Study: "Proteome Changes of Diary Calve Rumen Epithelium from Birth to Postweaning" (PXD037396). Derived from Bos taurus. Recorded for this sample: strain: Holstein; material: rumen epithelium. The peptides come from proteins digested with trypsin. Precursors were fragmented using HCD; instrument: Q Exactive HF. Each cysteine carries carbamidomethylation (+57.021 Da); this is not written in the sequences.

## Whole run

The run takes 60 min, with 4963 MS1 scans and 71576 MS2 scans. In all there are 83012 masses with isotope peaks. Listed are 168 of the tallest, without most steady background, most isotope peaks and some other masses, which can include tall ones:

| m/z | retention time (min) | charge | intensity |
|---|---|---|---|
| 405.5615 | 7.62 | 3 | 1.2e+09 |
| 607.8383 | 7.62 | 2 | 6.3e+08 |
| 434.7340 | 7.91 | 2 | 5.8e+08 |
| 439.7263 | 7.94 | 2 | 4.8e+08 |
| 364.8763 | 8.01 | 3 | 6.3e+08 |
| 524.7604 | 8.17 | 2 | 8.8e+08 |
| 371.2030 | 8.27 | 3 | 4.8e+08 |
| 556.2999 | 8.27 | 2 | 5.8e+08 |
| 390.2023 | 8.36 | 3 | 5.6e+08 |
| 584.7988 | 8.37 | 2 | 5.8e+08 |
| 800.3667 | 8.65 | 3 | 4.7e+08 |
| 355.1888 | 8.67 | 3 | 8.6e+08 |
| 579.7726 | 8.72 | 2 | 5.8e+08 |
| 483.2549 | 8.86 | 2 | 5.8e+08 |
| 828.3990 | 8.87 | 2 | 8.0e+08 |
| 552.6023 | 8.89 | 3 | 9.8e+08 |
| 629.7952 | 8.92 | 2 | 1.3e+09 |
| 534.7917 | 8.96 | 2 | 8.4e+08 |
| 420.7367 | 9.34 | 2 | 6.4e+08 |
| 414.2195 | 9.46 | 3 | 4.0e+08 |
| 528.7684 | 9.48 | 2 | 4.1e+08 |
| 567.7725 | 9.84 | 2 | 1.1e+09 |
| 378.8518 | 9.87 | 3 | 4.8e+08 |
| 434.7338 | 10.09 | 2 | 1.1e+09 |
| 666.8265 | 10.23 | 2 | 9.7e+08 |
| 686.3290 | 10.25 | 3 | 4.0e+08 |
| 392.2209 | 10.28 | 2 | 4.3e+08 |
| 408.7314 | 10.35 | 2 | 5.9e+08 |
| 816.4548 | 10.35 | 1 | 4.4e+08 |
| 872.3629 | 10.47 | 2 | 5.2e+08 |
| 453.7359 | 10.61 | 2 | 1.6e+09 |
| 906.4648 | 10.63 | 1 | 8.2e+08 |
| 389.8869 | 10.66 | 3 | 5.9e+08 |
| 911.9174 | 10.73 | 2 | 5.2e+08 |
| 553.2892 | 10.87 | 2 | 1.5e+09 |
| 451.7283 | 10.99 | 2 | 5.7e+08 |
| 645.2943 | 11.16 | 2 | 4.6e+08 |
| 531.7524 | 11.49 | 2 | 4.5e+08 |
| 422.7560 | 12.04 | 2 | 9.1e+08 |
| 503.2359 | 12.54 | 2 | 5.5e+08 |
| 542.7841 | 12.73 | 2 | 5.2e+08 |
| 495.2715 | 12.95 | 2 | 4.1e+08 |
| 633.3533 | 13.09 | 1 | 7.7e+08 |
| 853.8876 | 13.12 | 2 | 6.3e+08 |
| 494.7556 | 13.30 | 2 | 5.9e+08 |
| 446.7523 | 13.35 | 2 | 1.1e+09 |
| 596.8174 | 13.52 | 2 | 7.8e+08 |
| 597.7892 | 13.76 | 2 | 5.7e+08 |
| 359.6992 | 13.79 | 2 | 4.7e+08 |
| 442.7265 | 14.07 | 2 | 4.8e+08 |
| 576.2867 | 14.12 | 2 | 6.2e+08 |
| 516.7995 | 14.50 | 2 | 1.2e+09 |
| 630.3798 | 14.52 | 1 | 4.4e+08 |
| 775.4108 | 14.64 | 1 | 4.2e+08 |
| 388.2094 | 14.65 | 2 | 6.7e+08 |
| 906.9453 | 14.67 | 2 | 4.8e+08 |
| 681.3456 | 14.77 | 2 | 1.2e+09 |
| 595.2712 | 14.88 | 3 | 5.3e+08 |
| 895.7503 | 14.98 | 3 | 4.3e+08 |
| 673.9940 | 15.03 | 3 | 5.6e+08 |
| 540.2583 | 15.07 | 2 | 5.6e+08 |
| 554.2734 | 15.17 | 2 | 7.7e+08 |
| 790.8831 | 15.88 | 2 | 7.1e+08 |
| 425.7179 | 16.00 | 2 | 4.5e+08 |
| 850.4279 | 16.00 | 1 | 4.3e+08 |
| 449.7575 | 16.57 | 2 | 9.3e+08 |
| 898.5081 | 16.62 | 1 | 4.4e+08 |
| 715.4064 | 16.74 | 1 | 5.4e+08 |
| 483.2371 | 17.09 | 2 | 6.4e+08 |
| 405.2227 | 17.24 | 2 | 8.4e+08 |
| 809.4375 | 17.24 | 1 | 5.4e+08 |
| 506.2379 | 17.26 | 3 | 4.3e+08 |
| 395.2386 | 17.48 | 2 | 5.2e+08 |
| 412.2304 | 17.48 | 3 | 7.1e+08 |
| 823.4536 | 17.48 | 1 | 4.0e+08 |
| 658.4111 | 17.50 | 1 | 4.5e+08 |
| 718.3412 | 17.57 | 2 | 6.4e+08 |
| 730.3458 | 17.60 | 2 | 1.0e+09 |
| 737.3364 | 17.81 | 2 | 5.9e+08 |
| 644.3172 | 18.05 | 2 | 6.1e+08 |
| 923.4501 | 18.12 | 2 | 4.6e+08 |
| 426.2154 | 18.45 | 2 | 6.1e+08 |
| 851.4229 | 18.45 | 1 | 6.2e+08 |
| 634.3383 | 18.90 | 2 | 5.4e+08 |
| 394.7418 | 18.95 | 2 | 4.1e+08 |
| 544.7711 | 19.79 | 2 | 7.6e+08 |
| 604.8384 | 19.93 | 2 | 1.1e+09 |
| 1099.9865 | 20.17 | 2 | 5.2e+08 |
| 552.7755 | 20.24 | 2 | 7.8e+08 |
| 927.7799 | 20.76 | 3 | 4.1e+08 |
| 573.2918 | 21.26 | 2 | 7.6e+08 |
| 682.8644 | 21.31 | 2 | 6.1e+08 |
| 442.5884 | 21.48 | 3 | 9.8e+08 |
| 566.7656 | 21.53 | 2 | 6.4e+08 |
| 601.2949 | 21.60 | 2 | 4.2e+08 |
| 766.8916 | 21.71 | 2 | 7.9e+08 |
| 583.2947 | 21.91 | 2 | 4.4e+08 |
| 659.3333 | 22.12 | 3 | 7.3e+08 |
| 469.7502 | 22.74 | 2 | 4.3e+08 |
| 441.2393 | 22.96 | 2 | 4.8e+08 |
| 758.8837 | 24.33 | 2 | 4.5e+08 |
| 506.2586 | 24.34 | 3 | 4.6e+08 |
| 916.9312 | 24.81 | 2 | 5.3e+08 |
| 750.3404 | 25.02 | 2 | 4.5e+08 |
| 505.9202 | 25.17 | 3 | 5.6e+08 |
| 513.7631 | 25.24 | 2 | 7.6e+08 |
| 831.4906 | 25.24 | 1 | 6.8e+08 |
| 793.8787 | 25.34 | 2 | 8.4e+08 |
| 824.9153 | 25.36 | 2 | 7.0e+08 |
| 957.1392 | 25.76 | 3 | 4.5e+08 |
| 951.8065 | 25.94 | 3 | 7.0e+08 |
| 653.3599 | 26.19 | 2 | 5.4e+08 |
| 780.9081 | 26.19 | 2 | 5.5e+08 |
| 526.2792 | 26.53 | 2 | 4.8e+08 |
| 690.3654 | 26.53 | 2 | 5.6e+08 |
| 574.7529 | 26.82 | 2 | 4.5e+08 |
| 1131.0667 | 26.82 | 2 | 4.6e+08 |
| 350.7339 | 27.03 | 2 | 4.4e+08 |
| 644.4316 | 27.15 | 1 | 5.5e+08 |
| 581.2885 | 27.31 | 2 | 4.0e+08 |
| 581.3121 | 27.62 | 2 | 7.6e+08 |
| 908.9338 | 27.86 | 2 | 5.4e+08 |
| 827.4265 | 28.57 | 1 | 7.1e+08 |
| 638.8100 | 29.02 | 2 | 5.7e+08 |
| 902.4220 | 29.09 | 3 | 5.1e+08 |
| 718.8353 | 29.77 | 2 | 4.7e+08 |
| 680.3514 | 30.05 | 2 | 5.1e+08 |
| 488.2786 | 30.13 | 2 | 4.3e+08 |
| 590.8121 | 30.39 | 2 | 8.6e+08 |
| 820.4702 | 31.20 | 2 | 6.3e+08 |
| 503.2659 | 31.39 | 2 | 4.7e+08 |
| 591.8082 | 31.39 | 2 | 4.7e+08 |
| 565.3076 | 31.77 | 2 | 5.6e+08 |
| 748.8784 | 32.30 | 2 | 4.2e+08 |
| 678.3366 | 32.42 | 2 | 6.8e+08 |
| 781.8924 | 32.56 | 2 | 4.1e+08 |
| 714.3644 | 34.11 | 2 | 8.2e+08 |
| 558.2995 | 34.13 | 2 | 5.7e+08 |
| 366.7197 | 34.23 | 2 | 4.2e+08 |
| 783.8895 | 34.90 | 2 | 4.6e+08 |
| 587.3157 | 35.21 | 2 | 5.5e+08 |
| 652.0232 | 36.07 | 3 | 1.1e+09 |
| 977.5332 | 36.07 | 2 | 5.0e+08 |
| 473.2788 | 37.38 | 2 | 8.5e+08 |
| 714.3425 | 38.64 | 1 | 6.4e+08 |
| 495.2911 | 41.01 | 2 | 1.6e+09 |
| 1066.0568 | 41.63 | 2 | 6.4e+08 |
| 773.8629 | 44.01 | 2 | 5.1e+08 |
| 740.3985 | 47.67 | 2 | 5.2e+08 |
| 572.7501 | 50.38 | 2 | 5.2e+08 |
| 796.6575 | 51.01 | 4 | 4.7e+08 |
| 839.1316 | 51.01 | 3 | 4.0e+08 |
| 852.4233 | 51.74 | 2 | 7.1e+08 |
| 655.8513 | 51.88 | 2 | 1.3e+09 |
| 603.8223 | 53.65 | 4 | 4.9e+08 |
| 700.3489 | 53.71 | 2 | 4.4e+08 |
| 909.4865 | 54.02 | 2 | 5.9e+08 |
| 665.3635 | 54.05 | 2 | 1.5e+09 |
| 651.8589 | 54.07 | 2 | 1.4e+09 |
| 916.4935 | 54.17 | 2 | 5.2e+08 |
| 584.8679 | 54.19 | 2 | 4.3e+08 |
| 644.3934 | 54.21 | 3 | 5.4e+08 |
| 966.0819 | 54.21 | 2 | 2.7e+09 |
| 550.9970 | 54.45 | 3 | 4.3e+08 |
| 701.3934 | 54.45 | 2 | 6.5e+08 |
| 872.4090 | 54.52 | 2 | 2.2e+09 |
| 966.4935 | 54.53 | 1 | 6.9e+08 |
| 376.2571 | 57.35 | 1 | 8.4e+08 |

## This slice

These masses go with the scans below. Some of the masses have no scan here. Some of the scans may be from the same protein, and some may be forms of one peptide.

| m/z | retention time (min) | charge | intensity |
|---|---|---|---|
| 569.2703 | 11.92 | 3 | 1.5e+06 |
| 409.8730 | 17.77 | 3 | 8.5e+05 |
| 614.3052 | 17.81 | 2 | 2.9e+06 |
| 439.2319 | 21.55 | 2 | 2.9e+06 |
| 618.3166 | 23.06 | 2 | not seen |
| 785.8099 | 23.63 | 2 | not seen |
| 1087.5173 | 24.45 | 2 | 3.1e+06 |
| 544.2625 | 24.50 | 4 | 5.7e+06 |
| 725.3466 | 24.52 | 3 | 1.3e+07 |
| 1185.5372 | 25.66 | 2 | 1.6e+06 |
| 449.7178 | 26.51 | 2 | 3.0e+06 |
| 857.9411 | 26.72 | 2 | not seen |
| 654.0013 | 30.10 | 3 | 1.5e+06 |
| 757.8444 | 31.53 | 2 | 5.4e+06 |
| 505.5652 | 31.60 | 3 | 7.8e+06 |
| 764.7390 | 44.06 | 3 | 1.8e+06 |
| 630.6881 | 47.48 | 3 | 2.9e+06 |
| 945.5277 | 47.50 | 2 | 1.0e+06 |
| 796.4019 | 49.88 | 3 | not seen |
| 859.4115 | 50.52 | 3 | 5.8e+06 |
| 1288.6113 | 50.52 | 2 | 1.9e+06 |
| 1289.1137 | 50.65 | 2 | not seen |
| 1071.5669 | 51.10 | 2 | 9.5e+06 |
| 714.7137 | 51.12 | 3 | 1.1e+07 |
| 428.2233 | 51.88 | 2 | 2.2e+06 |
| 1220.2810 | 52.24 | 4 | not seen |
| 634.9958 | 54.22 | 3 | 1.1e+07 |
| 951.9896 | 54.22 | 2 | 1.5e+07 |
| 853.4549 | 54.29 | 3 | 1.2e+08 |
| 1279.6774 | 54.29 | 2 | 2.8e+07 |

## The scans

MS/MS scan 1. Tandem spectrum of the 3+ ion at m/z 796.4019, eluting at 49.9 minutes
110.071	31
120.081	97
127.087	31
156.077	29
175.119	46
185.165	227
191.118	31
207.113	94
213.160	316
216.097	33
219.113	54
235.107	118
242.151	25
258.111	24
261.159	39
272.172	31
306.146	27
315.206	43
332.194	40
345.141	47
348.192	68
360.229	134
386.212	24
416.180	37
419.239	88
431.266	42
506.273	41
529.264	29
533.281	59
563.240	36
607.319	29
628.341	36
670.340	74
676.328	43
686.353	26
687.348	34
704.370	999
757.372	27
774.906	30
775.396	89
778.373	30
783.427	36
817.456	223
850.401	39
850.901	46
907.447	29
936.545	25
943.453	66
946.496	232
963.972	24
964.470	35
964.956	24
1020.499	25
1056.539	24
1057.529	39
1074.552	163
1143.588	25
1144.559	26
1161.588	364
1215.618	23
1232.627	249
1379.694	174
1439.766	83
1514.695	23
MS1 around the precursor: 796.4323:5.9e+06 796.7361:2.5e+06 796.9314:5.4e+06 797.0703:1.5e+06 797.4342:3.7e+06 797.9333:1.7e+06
Matched peaks:
  110.071 Imm-H
  120.081 Imm-F
  175.119 y1
  207.113 a2
  235.107 b2
  272.172 y2
  348.192 b3
  386.212 y3
  533.281 y4
  670.340 y5
  783.427 y6
  850.401 y14++
  850.901 y14++ isotope
  943.453 y7
  963.972 y16++
  964.470 y16++ isotope
  1020.499 y17++
  1056.539 y8
  1514.695 y12
Top hit: SFLLNLGKDDNNLCLHFNPR
Conf.: 99%
Lower-ranked matches: nothing close
Likely interfering peptide: VLFASQEIPTSPFR [z=2] - b2 213.160, b3 360.229, y3 419.239, b4 431.266, y4 506.273, y5 607.319, y6 704.370, b7 775.396, y7 817.456, y8 946.496, y9 1074.552, y10 1161.588, y11 1232.627, y12 1379.694

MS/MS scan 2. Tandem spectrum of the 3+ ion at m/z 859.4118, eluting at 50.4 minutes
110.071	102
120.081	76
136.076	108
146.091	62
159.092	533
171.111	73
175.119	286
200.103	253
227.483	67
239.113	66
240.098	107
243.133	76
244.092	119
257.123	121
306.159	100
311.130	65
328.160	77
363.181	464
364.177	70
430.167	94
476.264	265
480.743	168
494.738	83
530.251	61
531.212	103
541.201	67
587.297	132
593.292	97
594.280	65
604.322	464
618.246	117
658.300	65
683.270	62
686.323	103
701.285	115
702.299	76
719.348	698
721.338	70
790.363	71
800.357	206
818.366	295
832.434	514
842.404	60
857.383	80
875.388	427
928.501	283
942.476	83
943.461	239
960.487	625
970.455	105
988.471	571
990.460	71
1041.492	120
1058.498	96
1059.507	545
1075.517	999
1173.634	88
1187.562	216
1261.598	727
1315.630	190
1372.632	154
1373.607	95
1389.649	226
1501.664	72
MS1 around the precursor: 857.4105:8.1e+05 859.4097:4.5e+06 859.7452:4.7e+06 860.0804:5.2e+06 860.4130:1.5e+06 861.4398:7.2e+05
Matched peaks:
  110.071 Imm-H
  136.076 Imm-Y
  159.092 Imm-W
  171.111 int. GL
  175.119 y1
  200.103 int. AQ
  244.092 int. DQ
  257.123 int. QQ
  306.159 y2
  328.160 int. AQQ
  363.181 y3
  476.264 y4
  480.743 y8++
  494.738 b9++
  530.251 b10++
  531.212 b4
  587.297 y5-NH3
  594.280 b11++
  604.322 y5
  618.246 b5
  686.323 y11-H2O++
  701.285 b6-H2O
  719.348 y6
  800.357 b7-H2O
  818.366 b7
  832.434 y7
  842.404 y14-H2O++
  857.383 b8-H2O
  875.388 b8
  942.476 y8-H2O
  943.461 y8-NH3
  960.487 y8
  970.455 b9-H2O
  988.471 b9
  1041.492 b10-H2O
  1058.498 y9-NH3
  1059.507 b10
  1075.517 y9
  1187.562 b11
  1261.598 y10
  1315.630 b12
  1372.632 y11-NH3
  1389.649 y11
Top hit: YTEHSTVGLAQQWDQLDQLGMR
Conf.: 99%
Lower-ranked matches: nothing close

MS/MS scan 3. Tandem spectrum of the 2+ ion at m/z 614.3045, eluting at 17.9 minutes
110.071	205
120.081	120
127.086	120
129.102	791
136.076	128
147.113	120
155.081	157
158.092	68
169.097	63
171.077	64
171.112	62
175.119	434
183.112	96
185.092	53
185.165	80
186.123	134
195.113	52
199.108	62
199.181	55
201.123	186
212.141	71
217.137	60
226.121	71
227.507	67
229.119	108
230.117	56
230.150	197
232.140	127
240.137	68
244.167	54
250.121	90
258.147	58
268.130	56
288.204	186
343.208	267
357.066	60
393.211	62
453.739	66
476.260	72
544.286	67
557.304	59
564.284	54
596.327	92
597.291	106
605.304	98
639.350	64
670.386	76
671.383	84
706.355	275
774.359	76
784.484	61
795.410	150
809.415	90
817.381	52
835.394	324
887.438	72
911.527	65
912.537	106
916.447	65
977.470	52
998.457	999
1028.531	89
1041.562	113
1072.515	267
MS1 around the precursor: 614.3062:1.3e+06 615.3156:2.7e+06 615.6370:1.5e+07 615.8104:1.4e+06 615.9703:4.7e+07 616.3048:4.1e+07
Matched peaks:
  136.076 Imm-Y
  158.092 y1-NH3
  175.119 y1
  212.141 b2-H2O
  230.150 b2
  393.211 b3
  476.260 y4
  605.304 y5
  706.355 y6
  817.381 y7-H2O
  835.394 y7
  998.457 y8
Top hit: TKYETELGMR
Conf.: 99%
Lower-ranked matches: nothing close

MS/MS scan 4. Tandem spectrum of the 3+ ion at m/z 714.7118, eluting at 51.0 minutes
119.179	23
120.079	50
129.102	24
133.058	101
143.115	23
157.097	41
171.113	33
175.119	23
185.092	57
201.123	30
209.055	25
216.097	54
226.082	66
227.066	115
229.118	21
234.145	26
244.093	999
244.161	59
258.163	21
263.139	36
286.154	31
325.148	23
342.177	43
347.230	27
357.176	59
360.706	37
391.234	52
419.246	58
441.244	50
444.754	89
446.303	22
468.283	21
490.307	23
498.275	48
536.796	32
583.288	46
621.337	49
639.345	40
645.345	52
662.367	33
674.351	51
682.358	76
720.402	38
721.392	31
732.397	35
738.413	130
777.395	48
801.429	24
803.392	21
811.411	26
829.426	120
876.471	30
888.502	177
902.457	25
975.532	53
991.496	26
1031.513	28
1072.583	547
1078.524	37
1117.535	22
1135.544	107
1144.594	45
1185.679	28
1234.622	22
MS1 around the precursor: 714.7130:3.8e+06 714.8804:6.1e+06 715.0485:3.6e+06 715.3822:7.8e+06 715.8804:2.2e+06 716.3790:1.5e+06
Matched peaks:
  129.102 y1-H2O
  226.082 b2-NH3
  234.145 y2
  325.148 b3-NH3
  342.177 b3
  347.230 y3
  441.244 b4
  446.303 y4
  468.283 int. PTVVA
  621.337 b6-H2O
  639.345 b6
  645.345 y6-NH3
  662.367 y6
  720.402 b7-H2O
  721.392 b7-NH3
  738.413 b7
  777.395 y7
  876.471 y8
  991.496 y9
  1078.524 y10
  1117.535 y11-H2O
  1135.544 y11
  1234.622 y12
Top hit: QNVVPTVVAVGSDVDTDVLSK
Conf.: 99%
Lower-ranked matches: nothing close

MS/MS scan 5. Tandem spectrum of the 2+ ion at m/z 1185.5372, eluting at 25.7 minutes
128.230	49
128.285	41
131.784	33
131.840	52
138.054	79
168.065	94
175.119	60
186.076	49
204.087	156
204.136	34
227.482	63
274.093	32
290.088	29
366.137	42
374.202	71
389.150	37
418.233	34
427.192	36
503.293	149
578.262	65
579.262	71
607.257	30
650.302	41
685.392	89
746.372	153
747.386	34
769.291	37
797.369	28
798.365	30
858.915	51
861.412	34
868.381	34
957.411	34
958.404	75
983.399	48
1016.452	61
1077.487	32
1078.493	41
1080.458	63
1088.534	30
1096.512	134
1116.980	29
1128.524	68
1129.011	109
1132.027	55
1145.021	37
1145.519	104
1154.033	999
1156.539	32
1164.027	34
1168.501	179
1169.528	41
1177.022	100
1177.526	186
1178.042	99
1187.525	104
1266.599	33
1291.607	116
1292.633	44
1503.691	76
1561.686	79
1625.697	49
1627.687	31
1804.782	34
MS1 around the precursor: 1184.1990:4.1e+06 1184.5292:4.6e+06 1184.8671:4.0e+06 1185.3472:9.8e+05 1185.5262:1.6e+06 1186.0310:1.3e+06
Matched peaks:
  175.119 y1
  503.293 y4
  746.372 y6
  861.412 y7
  868.381 b15-NH3++
  1096.512 y19-CH4SO++
  1128.524 y19++
  1177.022 parent-NH3++
  1177.526 parent-NH3++ isotope
  1291.607 y11
  1503.691 y13
Top hit: NNYATM[Oxidation]RPDSTEIDQDTINR
Conf.: 90%
Lower-ranked matches: nothing close

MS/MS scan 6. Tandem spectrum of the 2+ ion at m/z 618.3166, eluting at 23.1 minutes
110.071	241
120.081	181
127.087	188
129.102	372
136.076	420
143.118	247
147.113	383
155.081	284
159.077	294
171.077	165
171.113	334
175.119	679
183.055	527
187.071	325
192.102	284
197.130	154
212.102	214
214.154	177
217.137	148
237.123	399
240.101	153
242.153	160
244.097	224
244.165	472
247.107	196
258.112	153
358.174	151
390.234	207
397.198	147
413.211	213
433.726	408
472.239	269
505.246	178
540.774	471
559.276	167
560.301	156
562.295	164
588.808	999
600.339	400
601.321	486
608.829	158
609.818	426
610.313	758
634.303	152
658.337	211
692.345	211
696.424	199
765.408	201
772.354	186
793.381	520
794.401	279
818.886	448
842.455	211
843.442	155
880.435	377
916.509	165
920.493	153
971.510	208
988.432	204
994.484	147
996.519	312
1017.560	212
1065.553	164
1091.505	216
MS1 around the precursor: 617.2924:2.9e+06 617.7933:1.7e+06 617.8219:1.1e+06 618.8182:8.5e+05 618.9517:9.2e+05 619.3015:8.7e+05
Matched peaks:
  129.102 y1-H2O
  136.076 Imm-Y
  147.113 y1
  237.123 a2
  244.165 y2
  247.107 b2-H2O
  559.276 y5
  658.337 y6
  842.455 y8
  971.510 y9
Top hit: YTEAIVDAEPK
Conf.: 90%
Lower-ranked matches: nothing close

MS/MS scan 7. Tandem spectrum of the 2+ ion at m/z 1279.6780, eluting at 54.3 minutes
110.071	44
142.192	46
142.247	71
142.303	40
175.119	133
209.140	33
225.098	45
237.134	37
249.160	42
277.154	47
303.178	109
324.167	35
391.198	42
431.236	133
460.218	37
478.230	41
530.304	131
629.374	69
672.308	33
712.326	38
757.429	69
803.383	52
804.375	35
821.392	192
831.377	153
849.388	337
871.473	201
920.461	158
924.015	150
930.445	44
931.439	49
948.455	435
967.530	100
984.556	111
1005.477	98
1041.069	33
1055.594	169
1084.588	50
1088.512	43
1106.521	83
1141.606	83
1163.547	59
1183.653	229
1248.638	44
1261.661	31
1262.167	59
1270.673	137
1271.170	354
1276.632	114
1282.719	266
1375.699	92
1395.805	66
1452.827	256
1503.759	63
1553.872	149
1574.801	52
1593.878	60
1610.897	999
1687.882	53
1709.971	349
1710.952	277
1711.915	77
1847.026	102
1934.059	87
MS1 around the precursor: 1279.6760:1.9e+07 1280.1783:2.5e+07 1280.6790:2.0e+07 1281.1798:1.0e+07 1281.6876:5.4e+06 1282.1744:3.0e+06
Matched peaks:
  110.071 Imm-H
  175.119 y1
  209.140 int. HV-CO
  225.098 int. SH
  237.134 int. HV
  249.160 a2
  277.154 b2
  303.178 y3
  324.167 int. SHV
  391.198 b3
  431.236 y4
  460.218 b4-H2O
  478.230 b4
  530.304 y5
  629.374 y6
  712.326 b6
  757.429 y7
  821.392 a7
  831.377 b7-H2O
  849.388 b7
  871.473 y8
  920.461 a8
  924.015 y18++
  930.445 b8-H2O
  931.439 b8-NH3
  948.455 b8
  967.530 y19++
  984.556 y9
  1005.477 b9
  1041.069 y20++
  1055.594 y10
  1084.588 y21++
  1088.512 b10-H2O
  1106.521 b10
  1141.606 y22++
  1163.547 b11
  1183.653 y11
  1248.638 a12
  1270.673 parent-H2O++
  1271.170 parent-NH3++
  1276.632 b12
  1282.719 y12
  1375.699 b13
  1395.805 y13
  1452.827 y14
  1503.759 b14
  1553.872 y15
  1574.801 b15
  1593.878 y16-NH3
  1610.897 y16
  1687.882 b16
  1709.971 y17
  1847.026 y18
  1934.059 y19
Top hit: YLNSFSHVGTGIVQAINQVVQGAR
Conf.: 99%
Lower-ranked matches: nothing close

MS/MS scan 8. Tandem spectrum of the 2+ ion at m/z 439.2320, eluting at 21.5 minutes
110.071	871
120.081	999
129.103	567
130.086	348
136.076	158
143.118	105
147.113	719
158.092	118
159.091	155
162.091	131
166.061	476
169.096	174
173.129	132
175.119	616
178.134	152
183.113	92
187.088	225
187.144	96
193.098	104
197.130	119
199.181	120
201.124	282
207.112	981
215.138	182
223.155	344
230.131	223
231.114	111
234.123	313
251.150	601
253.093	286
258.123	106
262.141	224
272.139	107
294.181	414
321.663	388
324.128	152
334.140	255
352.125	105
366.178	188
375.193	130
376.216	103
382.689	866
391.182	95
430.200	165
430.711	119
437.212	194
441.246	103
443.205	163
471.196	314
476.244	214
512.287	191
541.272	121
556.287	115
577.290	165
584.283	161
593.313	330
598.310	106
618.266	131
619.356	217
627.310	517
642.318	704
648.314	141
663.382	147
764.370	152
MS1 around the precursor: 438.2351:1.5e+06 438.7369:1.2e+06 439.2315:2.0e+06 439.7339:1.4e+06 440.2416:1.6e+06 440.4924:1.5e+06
Matched peaks:
  110.071 Imm-H
  120.081 Imm-F
  129.103 y1-H2O
  130.086 y1-NH3
  147.113 y1
  223.155 a2
  251.150 b2
  294.181 y2
  324.128 int. HDA
  334.140 int. DAF
  366.178 b3
  382.689 y6++
  437.212 b4
  441.246 y3
  471.196 int. HDAF
  512.287 y4
  556.287 a5
  584.283 b5
  627.310 y5
  764.370 y6
Top hit: LHDAFFK
Conf.: 99%
Lower-ranked matches: nothing close

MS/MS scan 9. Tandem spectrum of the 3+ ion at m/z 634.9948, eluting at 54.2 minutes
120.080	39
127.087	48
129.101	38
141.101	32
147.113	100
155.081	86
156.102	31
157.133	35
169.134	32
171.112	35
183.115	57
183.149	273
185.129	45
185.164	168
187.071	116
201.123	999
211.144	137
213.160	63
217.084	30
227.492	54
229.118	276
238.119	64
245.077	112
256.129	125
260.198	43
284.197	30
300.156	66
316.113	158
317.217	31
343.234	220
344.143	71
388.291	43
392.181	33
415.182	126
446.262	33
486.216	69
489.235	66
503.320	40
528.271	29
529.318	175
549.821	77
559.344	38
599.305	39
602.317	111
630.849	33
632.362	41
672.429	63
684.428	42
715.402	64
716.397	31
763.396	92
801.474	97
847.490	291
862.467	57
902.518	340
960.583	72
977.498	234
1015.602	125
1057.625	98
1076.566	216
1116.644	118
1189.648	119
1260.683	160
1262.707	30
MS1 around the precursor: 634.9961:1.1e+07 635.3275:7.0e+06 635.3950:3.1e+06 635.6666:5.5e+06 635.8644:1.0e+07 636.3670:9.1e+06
Matched peaks:
  129.101 y1-H2O
  147.113 y1
  201.123 a2
  229.118 b2
  260.198 y2
  284.197 int. VAL
  300.156 b3
  316.113 int. ADE
  344.143 int. DEV
  388.291 y3
  415.182 b4
  503.320 y4
  630.849 y11++
  632.362 y5
  763.396 y6
  862.467 y7
  977.498 y8
  1076.566 y9
  1189.648 y10
  1260.683 y11
Top hit: DLADEVALVDVMEDKLK
Conf.: 99%
Lower-ranked matches: nothing close
Likely interfering peptide: GPTLTEILEGLK [z=2] - b2 155.081, b3 256.129, y3 317.217, y4 446.262, y5 559.344, b6 599.305, y6 672.429, y7 801.474, y8 902.518, y9 1015.602

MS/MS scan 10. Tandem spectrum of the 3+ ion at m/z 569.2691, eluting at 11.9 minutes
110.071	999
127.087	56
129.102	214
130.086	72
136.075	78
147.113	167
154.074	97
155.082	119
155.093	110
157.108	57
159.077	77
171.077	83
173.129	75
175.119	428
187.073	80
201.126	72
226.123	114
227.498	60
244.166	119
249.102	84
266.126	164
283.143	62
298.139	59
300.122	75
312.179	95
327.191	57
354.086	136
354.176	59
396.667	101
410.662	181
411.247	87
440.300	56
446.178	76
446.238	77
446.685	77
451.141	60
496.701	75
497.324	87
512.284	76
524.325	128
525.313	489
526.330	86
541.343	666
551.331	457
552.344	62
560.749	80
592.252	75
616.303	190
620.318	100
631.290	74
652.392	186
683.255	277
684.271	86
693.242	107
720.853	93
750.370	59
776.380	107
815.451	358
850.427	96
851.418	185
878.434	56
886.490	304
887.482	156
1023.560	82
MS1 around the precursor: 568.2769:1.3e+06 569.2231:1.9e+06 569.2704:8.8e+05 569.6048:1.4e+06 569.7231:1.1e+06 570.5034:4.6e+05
Matched peaks:
  110.071 Imm-H
  136.075 Imm-Y
  157.108 y1-H2O
  175.119 y1
  249.102 b2-NH3
  266.126 b2
  312.179 y2
  410.662 b7++
  411.247 y3
  446.178 b8++
  512.284 y8++
  524.325 y4
  652.392 y5
  683.255 b6
  720.853 y12++
  815.451 y6
  886.490 y7
  1023.560 y8
Top hit: HQADACHAYQIVHR
Conf.: 99%
Lower-ranked matches: nothing close

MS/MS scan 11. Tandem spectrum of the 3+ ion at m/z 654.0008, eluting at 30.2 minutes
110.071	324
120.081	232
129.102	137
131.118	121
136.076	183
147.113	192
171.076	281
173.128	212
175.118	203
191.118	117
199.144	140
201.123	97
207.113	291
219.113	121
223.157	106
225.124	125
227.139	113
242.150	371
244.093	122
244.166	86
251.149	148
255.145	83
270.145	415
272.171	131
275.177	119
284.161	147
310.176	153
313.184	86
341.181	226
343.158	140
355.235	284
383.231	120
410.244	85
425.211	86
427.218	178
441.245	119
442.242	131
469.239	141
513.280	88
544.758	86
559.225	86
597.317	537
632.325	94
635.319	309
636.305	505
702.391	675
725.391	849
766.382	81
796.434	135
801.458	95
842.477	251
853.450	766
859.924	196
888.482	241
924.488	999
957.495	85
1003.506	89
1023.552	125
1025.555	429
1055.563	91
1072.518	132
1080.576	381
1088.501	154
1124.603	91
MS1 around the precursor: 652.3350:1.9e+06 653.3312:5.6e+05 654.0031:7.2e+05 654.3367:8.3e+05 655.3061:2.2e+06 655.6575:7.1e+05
Matched peaks:
  110.071 Imm-H
  136.076 Imm-Y
  175.118 y1
  225.124 b2-NH3
  242.150 b2
  255.145 y2-NH3
  272.171 y2
  284.161 int. SVP
  343.158 int. DQV
  513.280 y9++
  702.391 y6
  801.458 y7
  859.924 y15++
  888.482 y8
  1025.555 y9
  1072.518 b9
  1124.603 y10
Top hit: IQSTYDQVHSVPAYVPR
Conf.: 99%
Lower-ranked matches: nothing close

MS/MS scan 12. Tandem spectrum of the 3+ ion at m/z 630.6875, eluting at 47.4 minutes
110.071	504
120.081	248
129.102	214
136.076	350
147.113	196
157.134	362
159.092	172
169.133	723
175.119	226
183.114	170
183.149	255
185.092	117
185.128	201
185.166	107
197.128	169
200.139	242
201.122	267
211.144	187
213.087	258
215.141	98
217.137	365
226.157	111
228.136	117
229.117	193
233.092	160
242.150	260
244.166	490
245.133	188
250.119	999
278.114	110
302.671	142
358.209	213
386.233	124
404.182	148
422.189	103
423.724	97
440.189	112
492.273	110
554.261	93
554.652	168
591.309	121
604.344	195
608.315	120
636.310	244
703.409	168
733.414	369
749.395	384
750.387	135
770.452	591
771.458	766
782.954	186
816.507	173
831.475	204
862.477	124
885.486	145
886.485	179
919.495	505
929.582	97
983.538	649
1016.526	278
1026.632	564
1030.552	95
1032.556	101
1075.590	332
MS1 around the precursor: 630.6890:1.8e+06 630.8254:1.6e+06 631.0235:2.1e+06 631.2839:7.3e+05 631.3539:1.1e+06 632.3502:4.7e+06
Matched peaks:
  110.071 Imm-H
  120.081 Imm-F
  129.102 y1-H2O
  147.113 y1
  201.122 a2
  226.157 y2-H2O
  229.117 b2
  244.166 y2
  302.671 y5++
  358.209 y3
  440.189 int. SNTH
  554.652 y15+++
  604.344 y5
  636.310 int. PVSNTH
  703.409 y6
  733.414 y13++
  782.954 y14++
  816.507 y7
  831.475 y15++
  929.582 y8
  1026.632 y9
Top hit: IDPVSNTHPLLVFVNPK
Conf.: 99%
Lower-ranked matches: nothing close

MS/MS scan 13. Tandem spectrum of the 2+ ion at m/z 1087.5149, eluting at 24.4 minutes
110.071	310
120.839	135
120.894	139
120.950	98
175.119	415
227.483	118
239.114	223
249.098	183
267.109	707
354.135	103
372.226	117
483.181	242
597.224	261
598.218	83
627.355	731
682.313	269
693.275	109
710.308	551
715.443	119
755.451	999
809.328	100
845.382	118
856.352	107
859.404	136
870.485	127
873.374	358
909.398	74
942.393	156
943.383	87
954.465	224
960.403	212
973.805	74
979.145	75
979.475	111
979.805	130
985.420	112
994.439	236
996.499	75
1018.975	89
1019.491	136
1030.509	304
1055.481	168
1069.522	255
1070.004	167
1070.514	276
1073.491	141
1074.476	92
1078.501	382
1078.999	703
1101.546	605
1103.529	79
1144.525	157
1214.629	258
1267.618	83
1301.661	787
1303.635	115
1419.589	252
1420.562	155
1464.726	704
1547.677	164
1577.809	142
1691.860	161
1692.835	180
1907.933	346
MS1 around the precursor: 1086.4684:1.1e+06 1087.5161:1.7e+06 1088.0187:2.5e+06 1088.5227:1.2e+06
Matched peaks:
  110.071 Imm-H
  175.119 y1
  239.114 a2
  249.098 b2-H2O
  267.109 b2
  483.181 b4
  597.224 b5
  627.355 y5
  682.313 a6
  693.275 b6-NH3
  710.308 b6
  755.451 y6
  845.382 a7
  856.352 b7-NH3
  870.485 y7
  873.374 b7
  942.393 b8-H2O
  943.383 b8-NH3
  954.465 y16++
  960.403 b8
  1030.509 y8
  1055.481 b9-H2O
  1073.491 b9
  1078.501 parent-H2O++
  1078.999 parent-NH3++
  1101.546 y9
  1144.525 b10
  1214.629 y10
  1301.661 y11
  1419.589 b12
  1464.726 y12
  1547.677 b13
  1577.809 y13
  1691.860 y14
  1907.933 y16
Top hit: HESENLYSIACDKPQQVR
Conf.: 99%
Lower-ranked matches: nothing close

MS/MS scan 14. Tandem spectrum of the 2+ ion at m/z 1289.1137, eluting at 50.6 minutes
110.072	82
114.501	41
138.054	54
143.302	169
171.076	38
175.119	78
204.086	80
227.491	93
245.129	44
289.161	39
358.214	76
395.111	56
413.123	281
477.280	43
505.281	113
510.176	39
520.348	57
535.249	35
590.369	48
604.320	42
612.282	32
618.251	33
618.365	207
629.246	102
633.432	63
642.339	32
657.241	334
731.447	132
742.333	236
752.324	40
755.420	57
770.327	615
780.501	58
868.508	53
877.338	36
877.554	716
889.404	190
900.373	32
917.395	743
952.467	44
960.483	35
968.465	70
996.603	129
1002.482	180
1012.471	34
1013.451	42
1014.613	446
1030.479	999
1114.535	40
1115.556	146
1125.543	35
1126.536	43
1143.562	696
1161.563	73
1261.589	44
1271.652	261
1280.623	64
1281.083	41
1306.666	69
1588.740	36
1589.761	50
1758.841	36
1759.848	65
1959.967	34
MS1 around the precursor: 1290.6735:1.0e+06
Matched peaks:
  110.072 Imm-H
  175.119 y1
  604.320 y5
  618.251 b5
  960.483 y8
  1261.589 y10
  1589.761 y13
  1759.848 y15
  1959.967 y17
Top hit: YTEHSTVGLAQ[Deamidated]QWDQLDQLGMR
Conf.: 10%
Lower-ranked matches: YTEHSTVGLAQQ[Deamidated]WDQLDQLGMR, 10%; YTEHSTVGLAQQWDQLDQLGMR at M+1, 5%; anything else, 75%

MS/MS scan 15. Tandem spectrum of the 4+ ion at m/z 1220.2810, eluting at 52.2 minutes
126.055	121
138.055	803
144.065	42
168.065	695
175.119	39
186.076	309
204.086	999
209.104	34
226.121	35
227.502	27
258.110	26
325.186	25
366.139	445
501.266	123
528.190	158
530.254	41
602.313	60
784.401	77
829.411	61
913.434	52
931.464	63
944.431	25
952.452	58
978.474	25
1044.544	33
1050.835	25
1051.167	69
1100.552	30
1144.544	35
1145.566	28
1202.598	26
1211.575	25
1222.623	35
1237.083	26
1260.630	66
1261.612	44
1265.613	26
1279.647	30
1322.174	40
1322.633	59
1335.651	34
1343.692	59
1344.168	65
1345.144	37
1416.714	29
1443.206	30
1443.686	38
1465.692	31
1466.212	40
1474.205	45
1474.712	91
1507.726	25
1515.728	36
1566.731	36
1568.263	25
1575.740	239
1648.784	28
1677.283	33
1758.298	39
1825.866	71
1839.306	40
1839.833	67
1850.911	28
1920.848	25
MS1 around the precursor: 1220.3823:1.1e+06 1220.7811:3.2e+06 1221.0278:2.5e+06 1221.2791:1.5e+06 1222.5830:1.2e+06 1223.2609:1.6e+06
Matched peaks:
  138.055 ox HexNAc fragment
  144.065 ox HexNAc fragment
  168.065 ox HexNAc-2H2O
  175.119 y1
  186.076 ox HexNAc-H2O
  204.086 ox HexNAc
  209.104 b2
  226.121 b4++
  366.139 ox HexHexNAc
  528.190 ox Hex2HexNAc
  530.254 y4
  784.401 b7
  829.411 y7
  931.464 b8
  944.431 y8
  1044.544 b9
  1050.835 Y1+++
  1051.167 Y1+++ isotope
  1144.544 y10
  1260.630 b11
  1416.714 b13
  1474.205 Y0++
  1474.712 Y0++ isotope
  1575.740 Y1++
  1648.784 Y1+Fuc++
  1677.283 Y2++
  1758.298 Y3++
  1839.306 Y4++
Top hit: HAELSFVFLTDGVTGN[Glycan:HexNAc4Hex6Fuc1]DSLDEAVHSMR
Conf.: 90%
Lower-ranked matches: nothing close

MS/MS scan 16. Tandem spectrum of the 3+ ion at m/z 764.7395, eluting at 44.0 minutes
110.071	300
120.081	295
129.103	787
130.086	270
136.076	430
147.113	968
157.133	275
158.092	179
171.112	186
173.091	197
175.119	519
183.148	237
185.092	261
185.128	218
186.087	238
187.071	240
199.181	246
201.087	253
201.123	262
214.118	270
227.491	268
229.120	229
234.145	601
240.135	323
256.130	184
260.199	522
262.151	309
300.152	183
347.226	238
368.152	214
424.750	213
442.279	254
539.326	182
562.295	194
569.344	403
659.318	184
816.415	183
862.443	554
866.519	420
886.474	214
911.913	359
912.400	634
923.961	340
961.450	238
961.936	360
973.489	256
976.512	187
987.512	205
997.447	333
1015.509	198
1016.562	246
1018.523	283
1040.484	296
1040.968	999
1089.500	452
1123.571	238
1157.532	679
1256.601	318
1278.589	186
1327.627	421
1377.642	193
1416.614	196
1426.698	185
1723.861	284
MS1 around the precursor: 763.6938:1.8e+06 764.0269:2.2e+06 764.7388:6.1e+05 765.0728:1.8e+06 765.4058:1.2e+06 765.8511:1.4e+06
Matched peaks:
  120.081 b2-H2O++
  129.103 y1-H2O
  130.086 y1-NH3
  147.113 y1
  234.145 y2
  240.135 b2-NH3
  347.226 y3
  424.750 b8-H2O++
  569.344 b5
  862.443 y17++
  866.519 b8
  923.961 b18++
  973.489 b19++
  1018.523 y20++
  1157.532 y11
  1256.601 y12
  1327.627 y13
  1426.698 y14
  1723.861 y17
Top hit: KQNVVPTVVAVGSDVDTDVLSK + a sodium ion in place of a proton (+21.982 Da) (site open)
Conf.: 40%
Lower-ranked matches: anything else, 60%

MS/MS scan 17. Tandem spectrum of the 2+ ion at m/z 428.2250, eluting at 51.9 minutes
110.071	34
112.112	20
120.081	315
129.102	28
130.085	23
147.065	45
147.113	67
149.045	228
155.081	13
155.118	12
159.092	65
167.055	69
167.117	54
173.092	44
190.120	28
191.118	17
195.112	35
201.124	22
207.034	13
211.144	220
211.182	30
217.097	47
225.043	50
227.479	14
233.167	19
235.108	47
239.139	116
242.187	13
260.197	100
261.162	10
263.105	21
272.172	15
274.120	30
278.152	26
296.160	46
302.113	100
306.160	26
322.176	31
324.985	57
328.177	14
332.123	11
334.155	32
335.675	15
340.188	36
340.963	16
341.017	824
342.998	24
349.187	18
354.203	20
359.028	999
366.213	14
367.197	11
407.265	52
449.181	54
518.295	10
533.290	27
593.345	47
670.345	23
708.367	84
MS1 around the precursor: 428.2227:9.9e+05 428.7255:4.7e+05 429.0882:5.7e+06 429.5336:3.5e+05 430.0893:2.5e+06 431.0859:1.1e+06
Matched peaks: none
Top hit: none found

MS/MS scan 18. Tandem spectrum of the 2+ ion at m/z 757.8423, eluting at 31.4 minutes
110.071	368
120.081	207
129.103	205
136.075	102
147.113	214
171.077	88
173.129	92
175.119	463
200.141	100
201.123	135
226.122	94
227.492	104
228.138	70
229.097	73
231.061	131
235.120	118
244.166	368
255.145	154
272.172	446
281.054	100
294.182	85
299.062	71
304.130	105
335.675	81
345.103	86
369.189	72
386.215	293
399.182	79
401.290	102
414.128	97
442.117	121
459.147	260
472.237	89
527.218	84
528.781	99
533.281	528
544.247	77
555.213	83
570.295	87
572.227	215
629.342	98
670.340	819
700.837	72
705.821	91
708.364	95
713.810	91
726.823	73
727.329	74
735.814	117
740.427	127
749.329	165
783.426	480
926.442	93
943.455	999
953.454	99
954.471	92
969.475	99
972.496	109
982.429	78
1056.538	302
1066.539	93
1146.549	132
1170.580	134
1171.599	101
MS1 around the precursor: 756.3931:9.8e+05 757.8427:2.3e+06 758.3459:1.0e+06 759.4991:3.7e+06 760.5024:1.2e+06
Against scan 1, this peptide measures about 872.51 Da lighter. Shared peaks include that scan's y1, y2, y3, y4, y5, y6, y7 and y8.
Matched peaks:
  110.071 Imm-H
  120.081 Imm-F
  175.119 y1
  231.061 b2
  255.145 y2-NH3
  272.172 y2
  345.103 b3
  369.189 y3-NH3
  386.215 y3
  442.117 b4-NH3
  459.147 b4
  533.281 y4
  572.227 b5
  670.340 y5
  749.329 parent-NH3++
  783.426 y6
  943.455 y7
  1056.538 y8
  1170.580 y9
Top hit: DDNNLCLHFNPR
Conf.: 99%
Lower-ranked matches: nothing close

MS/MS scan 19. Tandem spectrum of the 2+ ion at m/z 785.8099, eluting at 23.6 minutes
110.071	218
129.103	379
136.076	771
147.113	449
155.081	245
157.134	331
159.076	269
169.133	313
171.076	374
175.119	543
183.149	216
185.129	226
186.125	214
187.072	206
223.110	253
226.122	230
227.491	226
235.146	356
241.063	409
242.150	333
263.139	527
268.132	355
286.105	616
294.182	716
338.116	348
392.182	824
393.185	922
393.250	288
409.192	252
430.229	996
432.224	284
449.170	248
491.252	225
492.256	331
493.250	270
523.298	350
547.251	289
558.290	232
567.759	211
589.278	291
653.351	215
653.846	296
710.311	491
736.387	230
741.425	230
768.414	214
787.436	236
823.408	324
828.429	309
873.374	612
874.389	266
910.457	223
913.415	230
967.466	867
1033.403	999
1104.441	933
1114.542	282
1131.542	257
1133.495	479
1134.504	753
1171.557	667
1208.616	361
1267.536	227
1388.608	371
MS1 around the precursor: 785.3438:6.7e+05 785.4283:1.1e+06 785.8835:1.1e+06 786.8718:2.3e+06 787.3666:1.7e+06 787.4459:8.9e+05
Matched peaks:
  136.076 Imm-Y
  175.119 y1
  286.105 b3-H2O
  432.224 y3
  449.170 b4-H2O
  547.251 y4
  710.311 y5
  873.374 y6
  1033.403 y7
  1104.441 y8
Top hit: ESSYACYYDEQR
Conf.: 99%
Lower-ranked matches: nothing close

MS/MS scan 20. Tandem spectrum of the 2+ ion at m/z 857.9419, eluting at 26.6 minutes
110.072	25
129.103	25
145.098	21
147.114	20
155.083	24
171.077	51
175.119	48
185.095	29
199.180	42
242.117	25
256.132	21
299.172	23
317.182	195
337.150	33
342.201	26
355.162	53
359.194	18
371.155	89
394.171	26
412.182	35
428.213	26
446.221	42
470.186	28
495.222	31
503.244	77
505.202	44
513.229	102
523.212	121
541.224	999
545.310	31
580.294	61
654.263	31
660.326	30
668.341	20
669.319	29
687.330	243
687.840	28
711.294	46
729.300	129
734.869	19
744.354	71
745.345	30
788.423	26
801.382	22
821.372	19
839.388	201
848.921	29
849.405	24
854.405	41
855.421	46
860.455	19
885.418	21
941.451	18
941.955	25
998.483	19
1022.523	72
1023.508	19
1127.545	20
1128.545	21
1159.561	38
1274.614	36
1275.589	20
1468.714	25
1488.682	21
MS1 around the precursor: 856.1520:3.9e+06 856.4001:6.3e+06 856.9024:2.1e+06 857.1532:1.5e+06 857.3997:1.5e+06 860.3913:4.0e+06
Matched peaks:
  110.072 Imm-H
  175.119 y1
  199.180 a2
  342.201 b3
  503.244 y9-NH3++
  545.310 y5
  580.294 y10++
  660.326 y6
  788.423 y7
  848.921 parent-H2O++
  1022.523 y9
  1274.614 y11
  1488.682 y13
Top hit: LIDVDHYAKDEVAAR
Conf.: 90%
Lower-ranked matches: nothing close

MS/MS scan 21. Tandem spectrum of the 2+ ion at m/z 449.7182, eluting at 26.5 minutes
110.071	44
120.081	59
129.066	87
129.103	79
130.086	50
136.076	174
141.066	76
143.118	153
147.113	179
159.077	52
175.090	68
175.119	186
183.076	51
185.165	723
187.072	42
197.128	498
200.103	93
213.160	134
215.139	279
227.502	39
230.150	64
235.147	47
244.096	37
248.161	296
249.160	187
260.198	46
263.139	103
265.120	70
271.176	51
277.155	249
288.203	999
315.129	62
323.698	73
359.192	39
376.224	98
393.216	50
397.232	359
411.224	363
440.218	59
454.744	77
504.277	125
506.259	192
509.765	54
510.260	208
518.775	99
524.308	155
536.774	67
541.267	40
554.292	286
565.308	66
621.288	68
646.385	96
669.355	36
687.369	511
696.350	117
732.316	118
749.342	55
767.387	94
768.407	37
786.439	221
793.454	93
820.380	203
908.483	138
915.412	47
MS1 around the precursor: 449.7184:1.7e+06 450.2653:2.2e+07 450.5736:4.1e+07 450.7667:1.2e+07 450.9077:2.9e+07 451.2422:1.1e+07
Matched peaks:
  136.076 Imm-Y
  175.090 a2
  175.119 y1
  271.176 y2-NH3
  288.203 y2
  565.308 y4
  696.350 y5
  767.387 y6
Top hit: MAMYNLR
Conf.: 99%
Lower-ranked matches: nothing close
Likely interfering peptide: IVYLYTK [z=2] - y1 147.113, b2 213.160, y2 248.161, b3 376.224, y3 411.224, y4 524.308, y5 687.369, y6 786.439

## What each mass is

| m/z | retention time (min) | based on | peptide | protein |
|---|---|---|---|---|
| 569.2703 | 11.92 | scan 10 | HQADACHAYQIVHR | LGMN |
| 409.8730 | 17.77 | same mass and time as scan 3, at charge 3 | TKYETELGMR | KRT36 (or a close relative) |
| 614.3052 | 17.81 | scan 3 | TKYETELGMR | KRT36 (or a close relative) |
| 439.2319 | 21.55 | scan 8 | LHDAFFK | SF3B2 |
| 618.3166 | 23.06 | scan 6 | YTEAIVDAEPK | ABI3BP |
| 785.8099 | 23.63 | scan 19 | ESSYACYYDEQR | LGMN |
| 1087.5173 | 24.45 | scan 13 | HESENLYSIACDKPQQVR | COL6A2 |
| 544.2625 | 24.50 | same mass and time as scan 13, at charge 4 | HESENLYSIACDKPQQVR | COL6A2 |
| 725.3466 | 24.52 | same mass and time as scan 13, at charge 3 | HESENLYSIACDKPQQVR | COL6A2 |
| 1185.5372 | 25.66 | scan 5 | NNYATM[Oxidation]RPDSTEIDQDTINR | COL6A2 |
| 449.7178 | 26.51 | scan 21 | MAMYNLR | LOX |
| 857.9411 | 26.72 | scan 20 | LIDVDHYAKDEVAAR | SPTAN1 |
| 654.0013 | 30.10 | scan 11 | IQSTYDQVHSVPAYVPR | ABI3BP |
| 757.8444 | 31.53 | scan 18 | DDNNLCLHFNPR | LGALS1 |
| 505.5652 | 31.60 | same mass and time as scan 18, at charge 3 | DDNNLCLHFNPR | LGALS1 |
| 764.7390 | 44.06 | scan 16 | KQNVVPTVVAVGSDVDTDVLSK plus a sodium ion in place of a proton (+21.982 Da), site not determined (only a guess) | COL6A2, if the peptide is right |
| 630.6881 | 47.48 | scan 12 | IDPVSNTHPLLVFVNPK | DGKA |
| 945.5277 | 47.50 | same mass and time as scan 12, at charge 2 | IDPVSNTHPLLVFVNPK | DGKA |
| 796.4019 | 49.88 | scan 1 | SFLLNLGKDDNNLCLHFNPR | LGALS1 |
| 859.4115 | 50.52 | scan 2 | YTEHSTVGLAQQWDQLDQLGMR | SPTAN1 |
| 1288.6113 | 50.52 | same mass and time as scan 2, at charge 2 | YTEHSTVGLAQQWDQLDQLGMR | SPTAN1 |
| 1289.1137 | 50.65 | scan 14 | YTEHSTVGLAQ[Deamidated]QWDQLDQLGMR (only a guess) | SPTAN1, if the peptide is right |
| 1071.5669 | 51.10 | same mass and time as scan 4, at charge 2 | QNVVPTVVAVGSDVDTDVLSK | COL6A2 |
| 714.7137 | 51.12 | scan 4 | QNVVPTVVAVGSDVDTDVLSK | COL6A2 |
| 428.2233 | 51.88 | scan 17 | not assigned | - |
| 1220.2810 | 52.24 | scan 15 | HAELSFVFLTDGVTGN[Glycan:HexNAc4Hex6Fuc1]DSLDEAVHSMR | COL6A2 |
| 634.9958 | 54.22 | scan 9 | DLADEVALVDVMEDKLK | LDHA |
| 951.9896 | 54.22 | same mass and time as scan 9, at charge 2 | DLADEVALVDVMEDKLK | LDHA |
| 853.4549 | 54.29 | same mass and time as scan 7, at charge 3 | YLNSFSHVGTGIVQAINQVVQGAR | COL6A2 |
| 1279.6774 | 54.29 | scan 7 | YLNSFSHVGTGIVQAINQVVQGAR | COL6A2 |

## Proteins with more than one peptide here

- Scans 1 and 18: 2 peptides of Galectin-1 (LGALS1, P11116). These scans cover residues 30-49 of its 135 residues.
- Scans 2 and 20: 2 peptides of Spectrin alpha chain, non-erythrocytic 1 (SPTAN1, A0A3Q1N827). These scans cover residues 638-652 and 2308-2329 of its 2498 residues. Scan 14 may belong here too.
- Scans 4, 5, 7, 13 and 15: 5 peptides of Collagen alpha-2(VI) chain (COL6A2, A0AAA9TXG2). These scans cover residues 222-241, 775-792, 918-941, 947-973 and 975-995 of its 1027 residues. Scan 16 may belong here too.
- Scans 6 and 11: 2 peptides of ABI family member 3 binding protein (ABI3BP, A0AAA9SBL0). These scans cover residues 81-91 and 223-239 of its 1224 residues.
- Scans 10 and 19: 2 peptides of Legumain (LGMN, Q95M12). These scans cover residues 45-58 and 214-225 of its 433 residues.